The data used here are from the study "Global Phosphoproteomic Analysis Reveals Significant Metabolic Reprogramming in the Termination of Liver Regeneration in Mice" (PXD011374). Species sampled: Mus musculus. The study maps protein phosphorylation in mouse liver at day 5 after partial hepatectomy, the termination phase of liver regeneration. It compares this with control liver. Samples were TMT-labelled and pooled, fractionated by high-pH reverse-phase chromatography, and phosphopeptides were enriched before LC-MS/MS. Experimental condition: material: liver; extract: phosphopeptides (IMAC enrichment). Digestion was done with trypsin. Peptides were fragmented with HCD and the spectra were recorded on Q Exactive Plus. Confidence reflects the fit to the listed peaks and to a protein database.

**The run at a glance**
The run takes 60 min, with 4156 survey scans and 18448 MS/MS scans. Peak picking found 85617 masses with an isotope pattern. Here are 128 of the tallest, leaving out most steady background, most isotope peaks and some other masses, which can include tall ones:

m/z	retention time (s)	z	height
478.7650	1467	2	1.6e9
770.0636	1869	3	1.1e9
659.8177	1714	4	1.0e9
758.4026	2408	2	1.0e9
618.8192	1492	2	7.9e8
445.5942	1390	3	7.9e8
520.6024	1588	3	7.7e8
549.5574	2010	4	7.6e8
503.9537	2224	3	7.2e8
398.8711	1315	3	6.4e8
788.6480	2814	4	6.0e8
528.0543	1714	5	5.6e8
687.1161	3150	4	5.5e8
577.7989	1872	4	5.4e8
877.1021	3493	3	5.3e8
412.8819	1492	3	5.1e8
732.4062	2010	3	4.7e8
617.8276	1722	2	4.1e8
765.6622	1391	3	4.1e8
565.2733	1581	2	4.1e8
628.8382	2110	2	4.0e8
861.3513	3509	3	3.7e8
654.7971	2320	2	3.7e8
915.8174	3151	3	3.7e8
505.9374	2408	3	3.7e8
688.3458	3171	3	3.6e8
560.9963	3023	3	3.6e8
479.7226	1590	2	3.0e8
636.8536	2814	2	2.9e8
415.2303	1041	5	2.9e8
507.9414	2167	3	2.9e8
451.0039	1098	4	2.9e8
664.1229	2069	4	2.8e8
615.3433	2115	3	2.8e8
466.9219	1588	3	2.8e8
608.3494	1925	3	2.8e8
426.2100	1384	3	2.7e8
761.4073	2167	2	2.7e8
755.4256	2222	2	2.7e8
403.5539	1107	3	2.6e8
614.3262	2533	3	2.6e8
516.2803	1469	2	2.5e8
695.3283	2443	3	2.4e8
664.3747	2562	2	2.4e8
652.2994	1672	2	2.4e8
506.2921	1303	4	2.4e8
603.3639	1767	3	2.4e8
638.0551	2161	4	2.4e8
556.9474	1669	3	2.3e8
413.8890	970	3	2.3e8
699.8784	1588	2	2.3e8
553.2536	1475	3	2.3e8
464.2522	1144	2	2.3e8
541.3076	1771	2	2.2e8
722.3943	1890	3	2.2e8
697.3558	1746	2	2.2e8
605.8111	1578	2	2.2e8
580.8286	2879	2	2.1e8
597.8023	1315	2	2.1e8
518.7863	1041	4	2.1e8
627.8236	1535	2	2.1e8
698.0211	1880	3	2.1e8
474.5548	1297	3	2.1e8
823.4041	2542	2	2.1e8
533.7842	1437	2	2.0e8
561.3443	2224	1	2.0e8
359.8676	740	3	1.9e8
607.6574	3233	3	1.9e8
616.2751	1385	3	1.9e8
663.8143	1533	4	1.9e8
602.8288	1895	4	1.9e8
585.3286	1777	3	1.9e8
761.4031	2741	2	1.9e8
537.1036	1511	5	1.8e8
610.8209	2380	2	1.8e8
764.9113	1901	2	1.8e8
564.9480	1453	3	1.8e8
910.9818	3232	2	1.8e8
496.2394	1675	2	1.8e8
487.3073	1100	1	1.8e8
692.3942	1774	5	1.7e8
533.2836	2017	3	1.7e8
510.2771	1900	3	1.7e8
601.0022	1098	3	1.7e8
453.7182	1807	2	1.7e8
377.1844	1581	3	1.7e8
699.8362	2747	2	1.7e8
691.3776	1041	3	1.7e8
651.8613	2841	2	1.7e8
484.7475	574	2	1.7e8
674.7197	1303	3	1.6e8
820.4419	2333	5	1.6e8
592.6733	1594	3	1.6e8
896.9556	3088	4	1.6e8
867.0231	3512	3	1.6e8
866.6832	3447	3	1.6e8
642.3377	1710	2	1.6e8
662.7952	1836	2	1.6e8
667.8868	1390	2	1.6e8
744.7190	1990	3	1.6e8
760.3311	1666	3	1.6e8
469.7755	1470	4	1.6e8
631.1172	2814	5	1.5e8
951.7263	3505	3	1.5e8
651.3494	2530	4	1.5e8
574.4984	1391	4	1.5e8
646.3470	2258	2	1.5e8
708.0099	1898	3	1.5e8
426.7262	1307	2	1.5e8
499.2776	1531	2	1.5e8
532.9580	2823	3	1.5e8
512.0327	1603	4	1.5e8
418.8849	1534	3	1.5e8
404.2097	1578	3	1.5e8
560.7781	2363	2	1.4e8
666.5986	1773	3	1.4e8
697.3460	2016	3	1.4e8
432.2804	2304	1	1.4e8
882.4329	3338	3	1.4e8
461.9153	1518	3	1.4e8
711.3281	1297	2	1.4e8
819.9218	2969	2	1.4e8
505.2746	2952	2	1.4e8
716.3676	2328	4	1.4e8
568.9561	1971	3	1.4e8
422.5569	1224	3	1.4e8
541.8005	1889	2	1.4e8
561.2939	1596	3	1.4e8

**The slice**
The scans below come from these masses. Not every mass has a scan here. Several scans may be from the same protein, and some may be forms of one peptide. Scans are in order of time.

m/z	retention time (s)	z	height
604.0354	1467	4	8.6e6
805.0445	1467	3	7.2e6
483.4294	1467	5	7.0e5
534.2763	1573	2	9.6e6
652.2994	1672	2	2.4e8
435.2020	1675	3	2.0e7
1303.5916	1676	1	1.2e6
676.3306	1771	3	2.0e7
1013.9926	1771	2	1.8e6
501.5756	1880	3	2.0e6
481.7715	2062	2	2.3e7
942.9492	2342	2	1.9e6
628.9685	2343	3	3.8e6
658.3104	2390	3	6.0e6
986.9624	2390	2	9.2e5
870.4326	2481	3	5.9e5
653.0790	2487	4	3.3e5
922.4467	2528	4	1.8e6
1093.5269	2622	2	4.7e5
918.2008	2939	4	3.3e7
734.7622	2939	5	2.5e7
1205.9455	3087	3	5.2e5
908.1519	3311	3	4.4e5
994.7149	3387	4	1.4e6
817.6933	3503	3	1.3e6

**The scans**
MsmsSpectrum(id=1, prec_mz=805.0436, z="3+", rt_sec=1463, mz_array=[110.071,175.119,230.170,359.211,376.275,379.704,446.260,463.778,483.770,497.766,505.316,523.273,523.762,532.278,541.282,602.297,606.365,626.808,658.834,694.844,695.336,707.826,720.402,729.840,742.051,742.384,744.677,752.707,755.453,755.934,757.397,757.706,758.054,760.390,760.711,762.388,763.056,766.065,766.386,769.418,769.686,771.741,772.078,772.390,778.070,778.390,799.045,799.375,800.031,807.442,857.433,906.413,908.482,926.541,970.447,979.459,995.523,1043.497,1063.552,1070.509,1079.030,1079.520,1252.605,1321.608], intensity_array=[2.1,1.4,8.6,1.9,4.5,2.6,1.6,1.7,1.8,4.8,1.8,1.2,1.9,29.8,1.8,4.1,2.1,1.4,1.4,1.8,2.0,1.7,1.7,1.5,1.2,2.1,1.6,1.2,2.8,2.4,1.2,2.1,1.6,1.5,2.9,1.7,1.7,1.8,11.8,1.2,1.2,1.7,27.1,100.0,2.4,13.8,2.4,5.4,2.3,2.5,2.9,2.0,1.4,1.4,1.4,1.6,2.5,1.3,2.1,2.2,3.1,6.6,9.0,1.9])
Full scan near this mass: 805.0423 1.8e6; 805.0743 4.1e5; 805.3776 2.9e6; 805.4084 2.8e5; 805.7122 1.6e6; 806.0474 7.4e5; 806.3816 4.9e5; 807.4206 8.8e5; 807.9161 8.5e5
Interpreted peaks: 376.275 -> y1, 505.316 -> y2, 606.365 -> y3, 720.402 -> y4, 807.442 -> y5, 908.482 -> y6, 995.523 -> y7, 1252.605 -> y9, 626.808 -> y9²⁺, 906.413 -> y13²⁺, 359.211 -> b1, 602.297 -> b3, 379.704 -> b4²⁺, 497.766 -> b6²⁺, 1321.608 -> y10-H3PO4, 729.840 -> y11-H3PO4²⁺, 857.433 -> y13-H3PO4²⁺, 1063.552 -> b7-H3PO4, 532.278 -> b7-H3PO4²⁺, 970.447 -> b15-H3PO4²⁺, 772.390 -> precursor-H3PO4³⁺, 799.045 -> precursor-H2O³⁺, 799.375 -> precursor-NH3³⁺, 110.071 -> imm H, 230.170 -> whole tag
Leading candidate: [TMT6plex]-EQDRVHS[Phospho]PC[Carbamidomethyl]STSNTEK[TMT6plex] (confidence 99%)

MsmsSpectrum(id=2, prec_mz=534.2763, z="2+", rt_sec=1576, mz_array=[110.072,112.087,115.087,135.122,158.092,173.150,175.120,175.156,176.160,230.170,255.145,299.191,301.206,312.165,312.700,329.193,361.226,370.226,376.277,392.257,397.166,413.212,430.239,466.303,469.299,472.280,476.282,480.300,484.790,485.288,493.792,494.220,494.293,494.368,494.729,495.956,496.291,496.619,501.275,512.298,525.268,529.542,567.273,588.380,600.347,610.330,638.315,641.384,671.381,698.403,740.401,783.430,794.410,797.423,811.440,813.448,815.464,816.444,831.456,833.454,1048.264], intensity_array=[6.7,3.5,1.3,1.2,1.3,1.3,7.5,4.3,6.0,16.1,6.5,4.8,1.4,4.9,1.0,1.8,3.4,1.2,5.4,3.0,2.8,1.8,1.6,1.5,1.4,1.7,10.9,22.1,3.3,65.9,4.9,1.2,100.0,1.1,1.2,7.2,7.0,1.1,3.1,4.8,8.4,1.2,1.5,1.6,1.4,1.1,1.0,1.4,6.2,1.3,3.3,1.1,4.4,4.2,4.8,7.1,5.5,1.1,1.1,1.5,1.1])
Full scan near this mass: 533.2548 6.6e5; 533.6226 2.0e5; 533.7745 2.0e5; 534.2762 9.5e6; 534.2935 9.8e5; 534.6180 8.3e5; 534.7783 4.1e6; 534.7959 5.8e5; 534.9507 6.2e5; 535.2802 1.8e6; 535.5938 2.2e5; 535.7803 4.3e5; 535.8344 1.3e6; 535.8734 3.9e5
Interpreted peaks: 175.120 -> y1, 329.193 -> y3, 430.239 -> y4, 501.275 -> y5, 600.347 -> y6, 671.381 -> y7, 397.166 -> b1, 567.273 -> b3, 638.315 -> b4, 158.092 -> y1-NH3, 255.145 -> y2-NH3, 312.165 -> y3-NH3, 413.212 -> y4-NH3, 370.226 -> b2-H3PO4, 469.299 -> b3-H3PO4, 641.384 -> b5-H3PO4, 698.403 -> b6-H3PO4, 485.288 -> precursor-H3PO4²⁺, 525.268 -> precursor-H2O²⁺, 112.087 -> imm R-NH3, 230.170 -> whole tag
Leading candidate: [TMT6plex]-S[Phospho]AVATGPR (confidence 99%)

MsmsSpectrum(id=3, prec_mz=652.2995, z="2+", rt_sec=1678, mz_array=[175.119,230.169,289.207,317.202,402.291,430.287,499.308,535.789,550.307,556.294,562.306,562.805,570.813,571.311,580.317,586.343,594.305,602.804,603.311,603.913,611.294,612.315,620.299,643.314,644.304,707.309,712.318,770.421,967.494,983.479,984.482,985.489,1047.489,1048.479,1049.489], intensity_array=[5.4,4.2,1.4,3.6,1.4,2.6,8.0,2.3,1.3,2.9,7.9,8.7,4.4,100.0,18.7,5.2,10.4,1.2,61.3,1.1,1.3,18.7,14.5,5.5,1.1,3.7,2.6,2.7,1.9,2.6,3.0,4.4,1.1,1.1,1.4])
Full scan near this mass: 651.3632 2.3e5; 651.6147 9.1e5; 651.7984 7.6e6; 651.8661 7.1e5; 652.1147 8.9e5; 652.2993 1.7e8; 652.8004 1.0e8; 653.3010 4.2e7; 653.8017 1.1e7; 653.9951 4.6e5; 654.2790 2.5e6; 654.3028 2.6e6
Interpreted peaks: 175.119 -> y1, 707.309 -> y6, 317.202 -> b1, 430.287 -> b2, 643.314 -> y6-CH4SO, 499.308 -> b3-H3PO4, 586.343 -> b4-H3PO4, 770.421 -> b6-H3PO4, 289.207 -> a1, 402.291 -> a2, 603.311 -> precursor-H3PO4²⁺, 620.299 -> precursor-CH4SO²⁺, 230.169 -> whole tag
Leading candidate: [TMT6plex]-SIS[Phospho]SPSM[Oxidation]NR (confidence 95%)

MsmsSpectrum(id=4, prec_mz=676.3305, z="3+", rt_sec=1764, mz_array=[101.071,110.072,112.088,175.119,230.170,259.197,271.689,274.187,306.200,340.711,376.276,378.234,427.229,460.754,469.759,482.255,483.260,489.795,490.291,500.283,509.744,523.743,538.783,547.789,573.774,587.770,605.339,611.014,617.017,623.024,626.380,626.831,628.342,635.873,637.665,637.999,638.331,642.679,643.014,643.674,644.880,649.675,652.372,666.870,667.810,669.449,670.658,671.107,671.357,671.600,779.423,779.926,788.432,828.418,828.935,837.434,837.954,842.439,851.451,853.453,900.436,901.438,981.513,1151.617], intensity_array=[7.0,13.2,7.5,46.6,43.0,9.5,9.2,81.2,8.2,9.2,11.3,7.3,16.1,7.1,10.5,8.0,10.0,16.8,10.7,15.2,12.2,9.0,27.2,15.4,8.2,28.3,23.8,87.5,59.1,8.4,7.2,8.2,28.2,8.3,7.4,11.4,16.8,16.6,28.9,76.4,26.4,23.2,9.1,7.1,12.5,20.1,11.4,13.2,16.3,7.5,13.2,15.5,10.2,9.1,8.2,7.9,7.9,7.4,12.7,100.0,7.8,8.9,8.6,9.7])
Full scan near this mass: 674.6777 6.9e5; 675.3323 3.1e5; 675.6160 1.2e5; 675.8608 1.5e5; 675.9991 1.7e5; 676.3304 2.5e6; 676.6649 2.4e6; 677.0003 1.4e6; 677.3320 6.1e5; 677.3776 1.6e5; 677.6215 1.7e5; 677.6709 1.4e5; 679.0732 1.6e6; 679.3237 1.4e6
Interpreted peaks: 175.119 -> y1, 274.187 -> y2, 500.283 -> y4, 628.342 -> y6, 853.453 -> y8, 427.229 -> y8²⁺, 981.513 -> y9, 1151.617 -> y11, 271.689 -> b2²⁺, 523.743 -> b6²⁺, 587.770 -> b7²⁺, 483.260 -> y4-NH3, 482.255 -> y9-H2O²⁺, 306.200 -> b3-H3PO4²⁺, 538.783 -> b7-H3PO4²⁺, 828.418 -> b13-H3PO4²⁺, 643.674 -> precursor-H3PO4³⁺, 670.658 -> precursor-NH3³⁺, 101.071 -> imm Q, 112.088 -> imm R-NH3, 230.170 -> whole tag
Leading candidate: [TMT6plex]-RRS[Phospho]S[Phospho]GLQPQGAPEVR (confidence 99%)

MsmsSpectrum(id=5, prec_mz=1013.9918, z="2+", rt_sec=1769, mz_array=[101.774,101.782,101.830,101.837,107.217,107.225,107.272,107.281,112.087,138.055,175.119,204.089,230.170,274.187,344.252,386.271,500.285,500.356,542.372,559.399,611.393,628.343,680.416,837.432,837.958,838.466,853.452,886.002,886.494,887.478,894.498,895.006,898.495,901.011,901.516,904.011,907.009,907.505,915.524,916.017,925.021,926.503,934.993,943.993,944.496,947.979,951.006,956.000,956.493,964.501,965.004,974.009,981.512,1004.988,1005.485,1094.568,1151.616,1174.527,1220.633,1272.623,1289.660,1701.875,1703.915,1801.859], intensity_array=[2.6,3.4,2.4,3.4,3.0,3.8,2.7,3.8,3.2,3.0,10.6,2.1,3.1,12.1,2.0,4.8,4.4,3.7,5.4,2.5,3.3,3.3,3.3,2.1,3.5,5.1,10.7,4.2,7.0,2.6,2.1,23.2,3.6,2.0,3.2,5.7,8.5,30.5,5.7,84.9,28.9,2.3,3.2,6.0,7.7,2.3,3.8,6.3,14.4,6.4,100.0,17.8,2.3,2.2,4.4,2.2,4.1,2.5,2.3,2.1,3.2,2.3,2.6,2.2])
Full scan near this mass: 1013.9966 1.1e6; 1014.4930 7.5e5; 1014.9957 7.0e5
The same neutral mass as scan 4, in a different charge state and at about the same time. Recurring here: that scan's y1, y2, y4, y6, y8, y9 and y11.
Interpreted peaks: 175.119 -> y1, 274.187 -> y2, 500.285 -> y4, 628.343 -> y6, 853.452 -> y8, 981.512 -> y9, 1151.616 -> y11, 386.271 -> b1, 542.372 -> b2, 1174.527 -> b7, 1220.633 -> y12-H3PO4, 611.393 -> b3-H3PO4, 965.004 -> precursor-H3PO4²⁺, 1004.988 -> precursor-H2O²⁺, 1005.485 -> precursor-NH3²⁺, 112.087 -> imm R-NH3, 230.170 -> whole tag
Leading candidate: [TMT6plex]-RRS[Phospho]S[Phospho]GLQPQGAPEVR (confidence 99%)

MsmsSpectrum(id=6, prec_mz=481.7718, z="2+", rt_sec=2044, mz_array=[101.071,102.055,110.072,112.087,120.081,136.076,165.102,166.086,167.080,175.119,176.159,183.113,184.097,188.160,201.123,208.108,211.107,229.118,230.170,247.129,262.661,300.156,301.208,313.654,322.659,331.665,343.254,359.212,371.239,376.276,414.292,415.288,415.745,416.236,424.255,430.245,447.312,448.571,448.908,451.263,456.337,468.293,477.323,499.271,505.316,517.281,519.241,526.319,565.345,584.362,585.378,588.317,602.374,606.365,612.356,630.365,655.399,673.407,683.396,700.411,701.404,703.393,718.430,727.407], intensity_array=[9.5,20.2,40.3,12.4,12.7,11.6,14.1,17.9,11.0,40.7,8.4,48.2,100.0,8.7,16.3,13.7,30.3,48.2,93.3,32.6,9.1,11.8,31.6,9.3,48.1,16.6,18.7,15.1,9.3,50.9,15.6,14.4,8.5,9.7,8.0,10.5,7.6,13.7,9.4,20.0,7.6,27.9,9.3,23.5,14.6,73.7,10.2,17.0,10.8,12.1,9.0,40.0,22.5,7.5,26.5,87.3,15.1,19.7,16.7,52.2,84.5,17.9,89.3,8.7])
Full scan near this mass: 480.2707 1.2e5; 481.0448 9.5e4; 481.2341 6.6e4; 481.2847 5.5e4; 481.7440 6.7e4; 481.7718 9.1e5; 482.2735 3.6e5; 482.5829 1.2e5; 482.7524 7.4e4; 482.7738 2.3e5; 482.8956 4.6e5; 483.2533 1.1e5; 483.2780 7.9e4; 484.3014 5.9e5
Interpreted peaks: no assignments
Leading candidate: unassigned

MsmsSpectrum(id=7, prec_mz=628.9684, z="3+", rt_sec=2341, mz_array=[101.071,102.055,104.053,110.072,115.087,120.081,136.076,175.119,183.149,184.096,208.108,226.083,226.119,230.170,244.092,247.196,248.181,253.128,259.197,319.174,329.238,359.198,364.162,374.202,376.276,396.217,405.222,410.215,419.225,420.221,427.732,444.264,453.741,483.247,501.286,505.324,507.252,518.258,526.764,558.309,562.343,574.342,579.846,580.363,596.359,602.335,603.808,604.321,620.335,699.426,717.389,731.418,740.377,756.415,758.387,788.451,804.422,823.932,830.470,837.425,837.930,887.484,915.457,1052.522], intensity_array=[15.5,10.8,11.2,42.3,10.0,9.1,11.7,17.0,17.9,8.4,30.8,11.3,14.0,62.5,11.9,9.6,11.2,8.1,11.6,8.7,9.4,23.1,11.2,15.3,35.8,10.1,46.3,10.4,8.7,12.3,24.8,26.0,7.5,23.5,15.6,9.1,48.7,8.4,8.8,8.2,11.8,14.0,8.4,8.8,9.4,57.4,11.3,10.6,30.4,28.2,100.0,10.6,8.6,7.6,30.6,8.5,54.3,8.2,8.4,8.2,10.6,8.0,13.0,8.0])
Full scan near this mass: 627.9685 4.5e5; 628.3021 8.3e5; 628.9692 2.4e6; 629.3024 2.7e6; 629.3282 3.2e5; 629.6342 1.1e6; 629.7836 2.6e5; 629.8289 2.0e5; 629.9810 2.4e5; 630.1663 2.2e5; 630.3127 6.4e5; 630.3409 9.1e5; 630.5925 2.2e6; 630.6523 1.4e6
Interpreted peaks: 175.119 -> y1, 319.174 -> y3, 420.221 -> y4, 507.252 -> y5, 620.335 -> y6, 717.389 -> y7, 359.198 -> y7²⁺, 804.422 -> y8, 329.238 -> b1, 444.264 -> b2, 501.286 -> b3, 915.457 -> y9-NH3, 758.387 -> b6-H3PO4, 101.071 -> imm Q, 230.170 -> whole tag
Leading candidate: [TMT6plex]-VN[Deamidated]GT[Phospho]SSPQSPLSTSGR (confidence 90%)

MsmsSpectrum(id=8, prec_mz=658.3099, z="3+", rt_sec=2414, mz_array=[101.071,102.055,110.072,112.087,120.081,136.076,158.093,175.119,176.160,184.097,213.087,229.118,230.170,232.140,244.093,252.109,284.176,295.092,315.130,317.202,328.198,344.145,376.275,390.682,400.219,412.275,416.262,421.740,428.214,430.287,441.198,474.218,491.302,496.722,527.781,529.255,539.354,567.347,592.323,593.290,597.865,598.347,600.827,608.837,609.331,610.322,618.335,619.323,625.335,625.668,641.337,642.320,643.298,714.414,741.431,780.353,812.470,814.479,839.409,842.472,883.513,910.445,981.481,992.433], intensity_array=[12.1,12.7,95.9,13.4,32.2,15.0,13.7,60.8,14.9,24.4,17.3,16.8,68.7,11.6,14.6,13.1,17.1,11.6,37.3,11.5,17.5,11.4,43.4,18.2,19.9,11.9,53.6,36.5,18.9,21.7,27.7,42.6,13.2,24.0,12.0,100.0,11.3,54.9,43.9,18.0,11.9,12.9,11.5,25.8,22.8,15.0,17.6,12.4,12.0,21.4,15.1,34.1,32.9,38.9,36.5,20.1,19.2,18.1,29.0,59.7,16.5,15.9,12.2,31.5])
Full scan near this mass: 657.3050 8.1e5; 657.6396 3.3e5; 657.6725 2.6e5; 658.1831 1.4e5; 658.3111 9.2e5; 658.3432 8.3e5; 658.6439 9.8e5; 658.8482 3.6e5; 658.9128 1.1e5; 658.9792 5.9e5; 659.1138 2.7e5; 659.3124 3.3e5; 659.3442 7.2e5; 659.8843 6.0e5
Interpreted peaks: 175.119 -> y1, 529.255 -> y4, 643.298 -> y5, 780.353 -> y6, 390.682 -> y6²⁺, 992.433 -> y8, 496.722 -> y8²⁺, 317.202 -> b1, 430.287 -> b2, 839.409 -> b5, 910.445 -> b6, 981.481 -> b7, 158.093 -> y1-NH3, 412.275 -> b2-H2O, 593.290 -> b3-H2O, 741.431 -> b5-H3PO4, 812.470 -> b6-H3PO4, 883.513 -> b7-H3PO4, 110.072 -> imm H, 112.087 -> imm R-NH3, 230.170 -> whole tag
Leading candidate: [TMT6plex]-SLT[Phospho]LDAAPDHNPPC[Carbamidomethyl]R (confidence 98%)

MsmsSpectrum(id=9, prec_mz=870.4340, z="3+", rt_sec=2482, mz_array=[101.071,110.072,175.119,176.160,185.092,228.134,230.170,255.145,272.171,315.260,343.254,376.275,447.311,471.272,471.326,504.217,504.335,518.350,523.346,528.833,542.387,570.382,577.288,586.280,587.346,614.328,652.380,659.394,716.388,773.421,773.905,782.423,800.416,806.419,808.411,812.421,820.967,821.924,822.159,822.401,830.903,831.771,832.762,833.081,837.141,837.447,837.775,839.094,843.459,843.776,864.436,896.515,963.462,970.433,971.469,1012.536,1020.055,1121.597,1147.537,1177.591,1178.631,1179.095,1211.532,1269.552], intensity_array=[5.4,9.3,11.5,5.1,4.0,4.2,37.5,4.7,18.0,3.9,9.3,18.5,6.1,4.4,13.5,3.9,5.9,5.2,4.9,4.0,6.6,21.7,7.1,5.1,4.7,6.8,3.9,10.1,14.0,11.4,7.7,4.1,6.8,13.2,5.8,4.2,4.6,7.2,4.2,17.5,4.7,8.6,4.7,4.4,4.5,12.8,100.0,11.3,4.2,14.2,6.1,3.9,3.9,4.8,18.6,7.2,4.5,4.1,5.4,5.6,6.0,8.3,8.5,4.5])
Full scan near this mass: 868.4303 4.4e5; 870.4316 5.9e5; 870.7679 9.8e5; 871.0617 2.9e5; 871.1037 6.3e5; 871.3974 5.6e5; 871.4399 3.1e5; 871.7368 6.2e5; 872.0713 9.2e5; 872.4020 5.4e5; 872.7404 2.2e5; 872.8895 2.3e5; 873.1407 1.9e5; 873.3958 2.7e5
Interpreted peaks: 175.119 -> y1, 272.171 -> y2, 614.328 -> y6, 587.346 -> y9²⁺, 716.388 -> y11²⁺, 773.905 -> y12²⁺, 343.254 -> b1, 570.382 -> b3, 896.515 -> b7, 255.145 -> y2-NH3, 808.411 -> y13-H3PO4²⁺, 971.469 -> y17-H3PO4²⁺, 315.260 -> a1, 542.387 -> a3, 837.775 -> precursor-H3PO4³⁺, 864.436 -> precursor-H2O³⁺, 185.092 -> internal-PS, 228.134 -> internal-QV, 101.071 -> imm Q, 230.170 -> whole tag
Leading candidate: [TMT6plex]-LQVPGGDS[Phospho]DEETK[TMT6plex]TPSASPR (confidence 90%)

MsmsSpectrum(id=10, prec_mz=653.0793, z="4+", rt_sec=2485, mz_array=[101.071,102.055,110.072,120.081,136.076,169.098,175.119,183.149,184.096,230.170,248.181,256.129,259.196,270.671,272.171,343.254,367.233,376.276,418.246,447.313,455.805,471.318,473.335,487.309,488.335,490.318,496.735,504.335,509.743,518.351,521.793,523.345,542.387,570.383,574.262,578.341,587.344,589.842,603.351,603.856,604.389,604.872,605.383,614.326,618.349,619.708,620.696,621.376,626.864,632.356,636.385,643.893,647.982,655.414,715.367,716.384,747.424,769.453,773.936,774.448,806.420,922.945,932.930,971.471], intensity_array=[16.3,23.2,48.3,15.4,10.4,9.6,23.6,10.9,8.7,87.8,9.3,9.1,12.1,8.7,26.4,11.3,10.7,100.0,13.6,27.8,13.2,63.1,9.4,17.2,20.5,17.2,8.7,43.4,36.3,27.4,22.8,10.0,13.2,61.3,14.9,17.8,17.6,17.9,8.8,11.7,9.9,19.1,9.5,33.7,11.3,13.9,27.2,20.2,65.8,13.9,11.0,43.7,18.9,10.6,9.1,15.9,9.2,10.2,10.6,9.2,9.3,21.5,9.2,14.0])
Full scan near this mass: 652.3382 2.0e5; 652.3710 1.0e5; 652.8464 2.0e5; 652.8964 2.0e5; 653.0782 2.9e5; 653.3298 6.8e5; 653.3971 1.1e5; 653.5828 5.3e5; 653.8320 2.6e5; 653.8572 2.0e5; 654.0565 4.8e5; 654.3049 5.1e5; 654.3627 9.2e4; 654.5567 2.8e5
Same neutral mass as scan 9, at another charge and at about the same time. Shared peaks include scan 9's b1, b3, y1, y2, y6, y9²⁺ and y11²⁺.
Interpreted peaks: 175.119 -> y1, 272.171 -> y2, 614.326 -> y6, 715.367 -> y7, 587.344 -> y9²⁺, 716.384 -> y11²⁺, 343.254 -> b1, 471.318 -> b2, 570.383 -> b3, 578.341 -> y9-H2O²⁺, 922.945 -> y16-H3PO4²⁺, 971.471 -> y17-H3PO4²⁺, 542.387 -> a3, 256.129 -> internal-PSA, 101.071 -> imm Q, 102.055 -> imm E, 230.170 -> whole tag
Leading candidate: [TMT6plex]-LQVPGGDS[Phospho]DEETK[TMT6plex]TPSASPR (confidence 95%)

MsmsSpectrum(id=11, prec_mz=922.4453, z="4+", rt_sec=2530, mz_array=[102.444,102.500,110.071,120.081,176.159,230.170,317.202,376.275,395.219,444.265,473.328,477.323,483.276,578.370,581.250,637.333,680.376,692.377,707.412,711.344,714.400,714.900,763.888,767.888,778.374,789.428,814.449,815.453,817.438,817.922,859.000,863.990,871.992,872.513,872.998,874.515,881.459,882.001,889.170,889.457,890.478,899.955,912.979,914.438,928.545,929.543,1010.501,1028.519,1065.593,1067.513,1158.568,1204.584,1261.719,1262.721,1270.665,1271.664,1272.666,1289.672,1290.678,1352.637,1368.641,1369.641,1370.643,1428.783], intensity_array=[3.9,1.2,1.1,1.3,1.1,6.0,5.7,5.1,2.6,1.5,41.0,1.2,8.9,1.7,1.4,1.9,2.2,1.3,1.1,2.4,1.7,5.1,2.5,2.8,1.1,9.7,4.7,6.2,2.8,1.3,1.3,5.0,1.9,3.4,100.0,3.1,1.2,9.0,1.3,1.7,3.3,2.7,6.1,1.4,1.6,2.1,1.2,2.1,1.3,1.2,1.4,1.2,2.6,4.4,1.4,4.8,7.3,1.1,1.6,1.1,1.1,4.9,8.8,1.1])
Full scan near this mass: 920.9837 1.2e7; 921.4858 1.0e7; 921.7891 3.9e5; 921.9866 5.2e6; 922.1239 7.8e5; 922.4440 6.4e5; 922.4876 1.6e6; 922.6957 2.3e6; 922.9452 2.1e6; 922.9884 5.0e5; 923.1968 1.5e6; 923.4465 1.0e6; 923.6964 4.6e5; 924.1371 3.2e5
Interpreted peaks: 376.275 -> y1, 692.377 -> y4, 789.428 -> y5, 395.219 -> y5²⁺, 890.478 -> y6, 637.333 -> y10²⁺, 444.265 -> b2, 711.344 -> b11²⁺, 767.888 -> b12²⁺, 881.459 -> b14²⁺, 1010.501 -> b16²⁺, 1067.513 -> b17²⁺, 1158.568 -> b19-H3PO4²⁺, 110.071 -> imm H, 230.170 -> whole tag
Leading candidate: [TMT6plex]-VDLHTSGEHSELVQEENLS[Phospho]PGTQTPSNDK[TMT6plex] (confidence 90%)

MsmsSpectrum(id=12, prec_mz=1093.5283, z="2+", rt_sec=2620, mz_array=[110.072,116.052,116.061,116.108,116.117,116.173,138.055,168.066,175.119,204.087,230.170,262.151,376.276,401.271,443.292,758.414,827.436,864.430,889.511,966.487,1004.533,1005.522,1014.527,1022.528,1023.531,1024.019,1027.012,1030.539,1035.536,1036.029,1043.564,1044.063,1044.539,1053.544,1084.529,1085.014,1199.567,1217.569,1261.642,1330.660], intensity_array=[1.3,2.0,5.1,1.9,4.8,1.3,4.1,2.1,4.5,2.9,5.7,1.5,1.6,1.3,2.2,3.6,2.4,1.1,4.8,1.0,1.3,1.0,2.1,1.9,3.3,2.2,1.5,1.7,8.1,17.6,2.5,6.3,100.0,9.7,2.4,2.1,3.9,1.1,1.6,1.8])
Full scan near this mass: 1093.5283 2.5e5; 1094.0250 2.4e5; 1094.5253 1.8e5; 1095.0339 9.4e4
Interpreted peaks: 175.119 -> y1, 262.151 -> y2, 889.511 -> y8, 1004.533 -> y9, 1261.642 -> y11, 443.292 -> b2, 758.414 -> b4, 1330.660 -> y12-H3PO4, 827.436 -> b5-H3PO4, 1199.567 -> b8-H3PO4, 864.430 -> b13-H3PO4²⁺, 1044.539 -> precursor-H3PO4²⁺, 1084.529 -> precursor-H2O²⁺, 1085.014 -> precursor-NH3²⁺, 230.170 -> whole tag
Leading candidate: [TMT6plex]-GRWES[Phospho]QQ[Deamidated]DVSQTLVSR (confidence 55%); [TMT6plex]-GRWES[Phospho]Q[Deamidated]QDVSQTLVSR (confidence 35%)

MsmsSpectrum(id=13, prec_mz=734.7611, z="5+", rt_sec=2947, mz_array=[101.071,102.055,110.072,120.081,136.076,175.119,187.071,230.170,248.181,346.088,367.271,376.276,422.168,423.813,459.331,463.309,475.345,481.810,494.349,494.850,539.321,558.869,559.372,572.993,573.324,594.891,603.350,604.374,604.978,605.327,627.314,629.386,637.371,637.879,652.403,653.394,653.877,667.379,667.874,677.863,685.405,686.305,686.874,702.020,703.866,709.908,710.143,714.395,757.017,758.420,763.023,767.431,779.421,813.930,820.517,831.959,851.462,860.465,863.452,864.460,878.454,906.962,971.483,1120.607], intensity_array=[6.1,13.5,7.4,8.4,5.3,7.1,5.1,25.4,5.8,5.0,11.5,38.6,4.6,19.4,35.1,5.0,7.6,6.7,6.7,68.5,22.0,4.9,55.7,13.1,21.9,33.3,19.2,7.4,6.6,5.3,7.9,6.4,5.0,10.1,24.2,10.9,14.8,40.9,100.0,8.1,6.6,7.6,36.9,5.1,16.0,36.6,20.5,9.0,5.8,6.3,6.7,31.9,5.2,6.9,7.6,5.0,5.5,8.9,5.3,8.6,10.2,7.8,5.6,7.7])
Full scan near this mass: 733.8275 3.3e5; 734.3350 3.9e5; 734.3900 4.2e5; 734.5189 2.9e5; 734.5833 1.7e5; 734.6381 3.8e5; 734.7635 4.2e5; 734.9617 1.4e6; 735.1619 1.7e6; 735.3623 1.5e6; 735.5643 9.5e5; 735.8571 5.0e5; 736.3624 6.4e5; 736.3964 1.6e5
Interpreted peaks: 376.276 -> y1, 367.271 -> y2²⁺, 423.813 -> y3²⁺, 459.331 -> y4²⁺, 494.850 -> y5²⁺, 559.372 -> y6²⁺, 594.891 -> y7²⁺, 652.403 -> y8²⁺, 767.431 -> y10²⁺, 831.959 -> y11²⁺, 860.465 -> y12²⁺, 481.810 -> b4²⁺, 539.321 -> b5²⁺, 603.350 -> b6²⁺, 667.379 -> b7²⁺, 758.420 -> y10-H2O²⁺, 851.462 -> y12-H2O²⁺, 187.071 -> internal-EG, 346.088 -> internal-DDD, 101.071 -> imm Q, 102.055 -> imm E, 120.081 -> imm F, 230.170 -> whole tag
Leading candidate: [TMT6plex]-FIDK[TMT6plex]DQQPS[Phospho]GS[Phospho]EGEDDDAEAALK[TMT6plex]K[TMT6plex] (confidence 99%)

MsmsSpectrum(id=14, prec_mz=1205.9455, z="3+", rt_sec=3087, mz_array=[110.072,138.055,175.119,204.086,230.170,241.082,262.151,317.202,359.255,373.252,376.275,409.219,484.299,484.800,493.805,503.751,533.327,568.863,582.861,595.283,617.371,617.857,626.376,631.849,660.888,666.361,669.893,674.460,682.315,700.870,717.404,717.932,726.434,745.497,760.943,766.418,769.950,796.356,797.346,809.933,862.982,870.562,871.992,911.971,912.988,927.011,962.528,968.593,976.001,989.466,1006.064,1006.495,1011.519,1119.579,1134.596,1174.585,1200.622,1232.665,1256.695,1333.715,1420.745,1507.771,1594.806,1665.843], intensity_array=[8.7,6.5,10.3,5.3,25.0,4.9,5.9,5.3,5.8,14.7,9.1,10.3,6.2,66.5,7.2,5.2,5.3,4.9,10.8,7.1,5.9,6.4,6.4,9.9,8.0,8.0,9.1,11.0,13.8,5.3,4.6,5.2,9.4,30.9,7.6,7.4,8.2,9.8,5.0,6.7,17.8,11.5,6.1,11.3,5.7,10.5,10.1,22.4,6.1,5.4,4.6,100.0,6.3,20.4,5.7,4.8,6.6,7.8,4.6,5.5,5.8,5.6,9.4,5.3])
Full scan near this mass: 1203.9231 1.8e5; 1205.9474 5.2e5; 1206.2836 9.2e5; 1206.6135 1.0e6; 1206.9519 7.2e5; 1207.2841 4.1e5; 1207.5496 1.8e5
Interpreted peaks: 175.119 -> y1, 262.151 -> y2, 409.219 -> y3, 595.283 -> y5, 682.315 -> y6, 796.356 -> y7, 1006.495 -> y9, 503.751 -> y9²⁺, 1119.579 -> y10, 1232.665 -> y11, 1333.715 -> y12, 1420.745 -> y13, 1507.771 -> y14, 1594.806 -> y15, 1665.843 -> y16, 317.202 -> b1, 674.460 -> b2, 745.497 -> b3, 373.252 -> b3²⁺, 631.849 -> b8²⁺, 911.971 -> b14²⁺, 976.001 -> b15²⁺, 1011.519 -> b16²⁺, 989.466 -> y9-NH3, 968.593 -> b6-H3PO4, 484.800 -> b6-H3PO4²⁺, 533.327 -> b7-H3PO4²⁺, 582.861 -> b8-H3PO4²⁺, 626.376 -> b9-H3PO4²⁺, 666.361 -> b9-H2O²⁺, 669.893 -> b10-H3PO4²⁺, 726.434 -> b11-H3PO4²⁺, 766.418 -> b11-H2O²⁺, 769.950 -> b12-H3PO4²⁺, 809.933 -> b12-H2O²⁺, 862.982 -> b14-H3PO4²⁺, 927.011 -> b15-H3PO4²⁺, 962.528 -> b16-H3PO4²⁺, 1256.695 -> b22-H3PO4²⁺, 230.170 -> whole tag
Leading candidate: [TMT6plex]-SK[TMT6plex]APGS[Phospho]PVSSLSADQASSSTLLPLNSGEFSR (confidence 99%)

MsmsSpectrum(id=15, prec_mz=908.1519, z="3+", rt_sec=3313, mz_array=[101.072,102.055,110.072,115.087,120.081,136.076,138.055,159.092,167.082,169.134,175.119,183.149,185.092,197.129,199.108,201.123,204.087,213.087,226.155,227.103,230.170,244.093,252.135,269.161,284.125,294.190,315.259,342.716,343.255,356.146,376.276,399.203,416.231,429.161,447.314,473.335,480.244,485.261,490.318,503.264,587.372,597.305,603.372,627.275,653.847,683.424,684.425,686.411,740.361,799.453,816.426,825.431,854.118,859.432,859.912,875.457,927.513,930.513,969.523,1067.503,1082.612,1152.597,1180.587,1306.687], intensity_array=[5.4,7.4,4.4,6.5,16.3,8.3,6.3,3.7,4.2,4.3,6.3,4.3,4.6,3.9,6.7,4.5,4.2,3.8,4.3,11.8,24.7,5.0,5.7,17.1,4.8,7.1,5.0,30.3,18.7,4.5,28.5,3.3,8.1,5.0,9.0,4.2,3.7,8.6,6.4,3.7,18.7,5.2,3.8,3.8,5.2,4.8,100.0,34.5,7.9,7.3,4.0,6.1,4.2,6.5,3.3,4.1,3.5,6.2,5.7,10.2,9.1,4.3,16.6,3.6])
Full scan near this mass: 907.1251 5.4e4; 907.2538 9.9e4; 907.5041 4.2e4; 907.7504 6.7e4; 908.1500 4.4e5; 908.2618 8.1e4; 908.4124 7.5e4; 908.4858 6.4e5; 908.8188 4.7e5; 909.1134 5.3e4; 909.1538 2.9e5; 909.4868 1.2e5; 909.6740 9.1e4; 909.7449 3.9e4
Interpreted peaks: no assignments
Leading candidate: unassigned

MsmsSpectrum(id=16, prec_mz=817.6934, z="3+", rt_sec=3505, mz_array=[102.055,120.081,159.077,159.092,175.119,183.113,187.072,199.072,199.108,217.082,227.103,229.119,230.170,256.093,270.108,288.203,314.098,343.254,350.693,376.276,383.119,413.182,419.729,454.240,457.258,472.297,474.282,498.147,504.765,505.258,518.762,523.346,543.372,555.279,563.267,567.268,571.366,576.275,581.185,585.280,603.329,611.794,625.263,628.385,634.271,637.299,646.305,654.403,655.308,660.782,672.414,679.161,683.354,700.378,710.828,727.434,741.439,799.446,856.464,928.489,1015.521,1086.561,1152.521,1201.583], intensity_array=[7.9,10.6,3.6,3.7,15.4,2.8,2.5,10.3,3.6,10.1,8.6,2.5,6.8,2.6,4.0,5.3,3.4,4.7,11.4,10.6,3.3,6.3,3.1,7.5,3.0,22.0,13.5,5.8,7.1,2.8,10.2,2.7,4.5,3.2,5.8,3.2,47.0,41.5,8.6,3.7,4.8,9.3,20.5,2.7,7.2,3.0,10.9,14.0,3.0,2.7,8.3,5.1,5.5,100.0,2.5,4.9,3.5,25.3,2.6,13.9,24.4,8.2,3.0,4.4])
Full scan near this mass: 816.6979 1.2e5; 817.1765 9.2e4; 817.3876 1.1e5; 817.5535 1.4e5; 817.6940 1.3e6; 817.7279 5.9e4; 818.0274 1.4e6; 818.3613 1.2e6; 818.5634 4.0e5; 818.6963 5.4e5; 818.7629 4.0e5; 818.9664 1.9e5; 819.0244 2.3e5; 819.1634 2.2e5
Interpreted peaks: 175.119 -> y1, 288.203 -> y2, 474.282 -> y3, 603.329 -> y4, 700.378 -> y5, 350.693 -> y5²⁺, 799.446 -> y6, 928.489 -> y7, 1015.521 -> y8, 1086.561 -> y9, 1201.583 -> y10, 343.254 -> b1, 472.297 -> b2, 571.366 -> b3, 672.414 -> b4, 457.258 -> y3-NH3, 683.354 -> y5-NH3, 654.403 -> b4-H2O, 741.439 -> b5-H3PO4, 856.464 -> b6-H3PO4, 543.372 -> a3, 159.077 -> internal-AS, 187.072 -> internal-DA, 199.072 -> internal-SE-H2O, 199.108 -> internal-PE-CO, 217.082 -> internal-SE, 227.103 -> internal-PE, 229.119 -> internal-EV, 413.182 -> internal-PEW, 102.055 -> imm E, 159.092 -> imm W, 230.170 -> whole tag
Leading candidate: [TMT6plex]-LEVTS[Phospho]DS[Phospho]EDASEVPEWLR (confidence 98%)

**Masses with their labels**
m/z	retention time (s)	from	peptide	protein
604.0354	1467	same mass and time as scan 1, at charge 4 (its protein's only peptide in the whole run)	[TMT6plex]-EQDRVHS[Phospho]PC[Carbamidomethyl]STSNTEK[TMT6plex]	Rnpc3 (rests on one peptide)
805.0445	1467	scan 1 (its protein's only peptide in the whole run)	[TMT6plex]-EQDRVHS[Phospho]PC[Carbamidomethyl]STSNTEK[TMT6plex]	Rnpc3 (rests on one peptide)
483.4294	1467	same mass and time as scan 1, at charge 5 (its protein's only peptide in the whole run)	[TMT6plex]-EQDRVHS[Phospho]PC[Carbamidomethyl]STSNTEK[TMT6plex]	Rnpc3 (rests on one peptide)
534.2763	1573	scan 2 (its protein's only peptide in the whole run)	[TMT6plex]-S[Phospho]AVATGPR	Cenpv (rests on one peptide)
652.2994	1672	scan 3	[TMT6plex]-SIS[Phospho]SPSM[Oxidation]NR	Kif13b
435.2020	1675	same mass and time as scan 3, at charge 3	[TMT6plex]-SIS[Phospho]SPSM[Oxidation]NR	Kif13b
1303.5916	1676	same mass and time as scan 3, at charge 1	[TMT6plex]-SIS[Phospho]SPSM[Oxidation]NR	Kif13b
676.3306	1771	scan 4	[TMT6plex]-RRS[Phospho]S[Phospho]GLQPQGAPEVR	Kif13b
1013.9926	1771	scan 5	[TMT6plex]-RRS[Phospho]S[Phospho]GLQPQGAPEVR	Kif13b
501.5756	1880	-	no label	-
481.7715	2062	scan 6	no label	-
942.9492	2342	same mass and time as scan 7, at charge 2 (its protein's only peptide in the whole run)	[TMT6plex]-VN[Deamidated]GT[Phospho]SSPQSPLSTSGR	Ppp1r13b (rests on one peptide)
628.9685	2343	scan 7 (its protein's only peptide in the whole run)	[TMT6plex]-VN[Deamidated]GT[Phospho]SSPQSPLSTSGR	Ppp1r13b (rests on one peptide)
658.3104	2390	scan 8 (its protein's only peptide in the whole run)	[TMT6plex]-SLT[Phospho]LDAAPDHNPPC[Carbamidomethyl]R	Nbr1 (rests on one peptide)
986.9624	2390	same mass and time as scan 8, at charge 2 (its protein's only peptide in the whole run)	[TMT6plex]-SLT[Phospho]LDAAPDHNPPC[Carbamidomethyl]R	Nbr1 (rests on one peptide)
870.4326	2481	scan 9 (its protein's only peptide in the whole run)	[TMT6plex]-LQVPGGDS[Phospho]DEETK[TMT6plex]TPSASPR	Obscn (rests on one peptide)
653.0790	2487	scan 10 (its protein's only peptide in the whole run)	[TMT6plex]-LQVPGGDS[Phospho]DEETK[TMT6plex]TPSASPR	Obscn (rests on one peptide)
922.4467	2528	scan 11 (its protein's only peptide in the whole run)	[TMT6plex]-VDLHTSGEHSELVQEENLS[Phospho]PGTQTPSNDK[TMT6plex]	Znf281 (rests on one peptide)
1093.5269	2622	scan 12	[TMT6plex]-GRWES[Phospho]QQ[Deamidated]DVSQTLVSR (uncertain)	Kif13b
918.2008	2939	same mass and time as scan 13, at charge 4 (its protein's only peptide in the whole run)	[TMT6plex]-FIDK[TMT6plex]DQQPS[Phospho]GS[Phospho]EGEDDDAEAALK[TMT6plex]K[TMT6plex]	Thumpd1 (rests on one peptide)
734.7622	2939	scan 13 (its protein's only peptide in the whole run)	[TMT6plex]-FIDK[TMT6plex]DQQPS[Phospho]GS[Phospho]EGEDDDAEAALK[TMT6plex]K[TMT6plex]	Thumpd1 (rests on one peptide)
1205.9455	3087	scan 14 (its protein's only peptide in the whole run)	[TMT6plex]-SK[TMT6plex]APGS[Phospho]PVSSLSADQASSSTLLPLNSGEFSR	Aspscr1 (rests on one peptide)
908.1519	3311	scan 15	no label	-
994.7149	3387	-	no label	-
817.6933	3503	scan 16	[TMT6plex]-LEVTS[Phospho]DS[Phospho]EDASEVPEWLR	Kif13b

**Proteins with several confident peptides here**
- Scans 3, 4, 5, 12 and 16: 4 peptides of Kinesin family member 13B (Kif13b, A0A286YCV9). These scans cover residues 1378-1386, 1405-1420, 1705-1722 and 1796-1810 of its 1847 residues.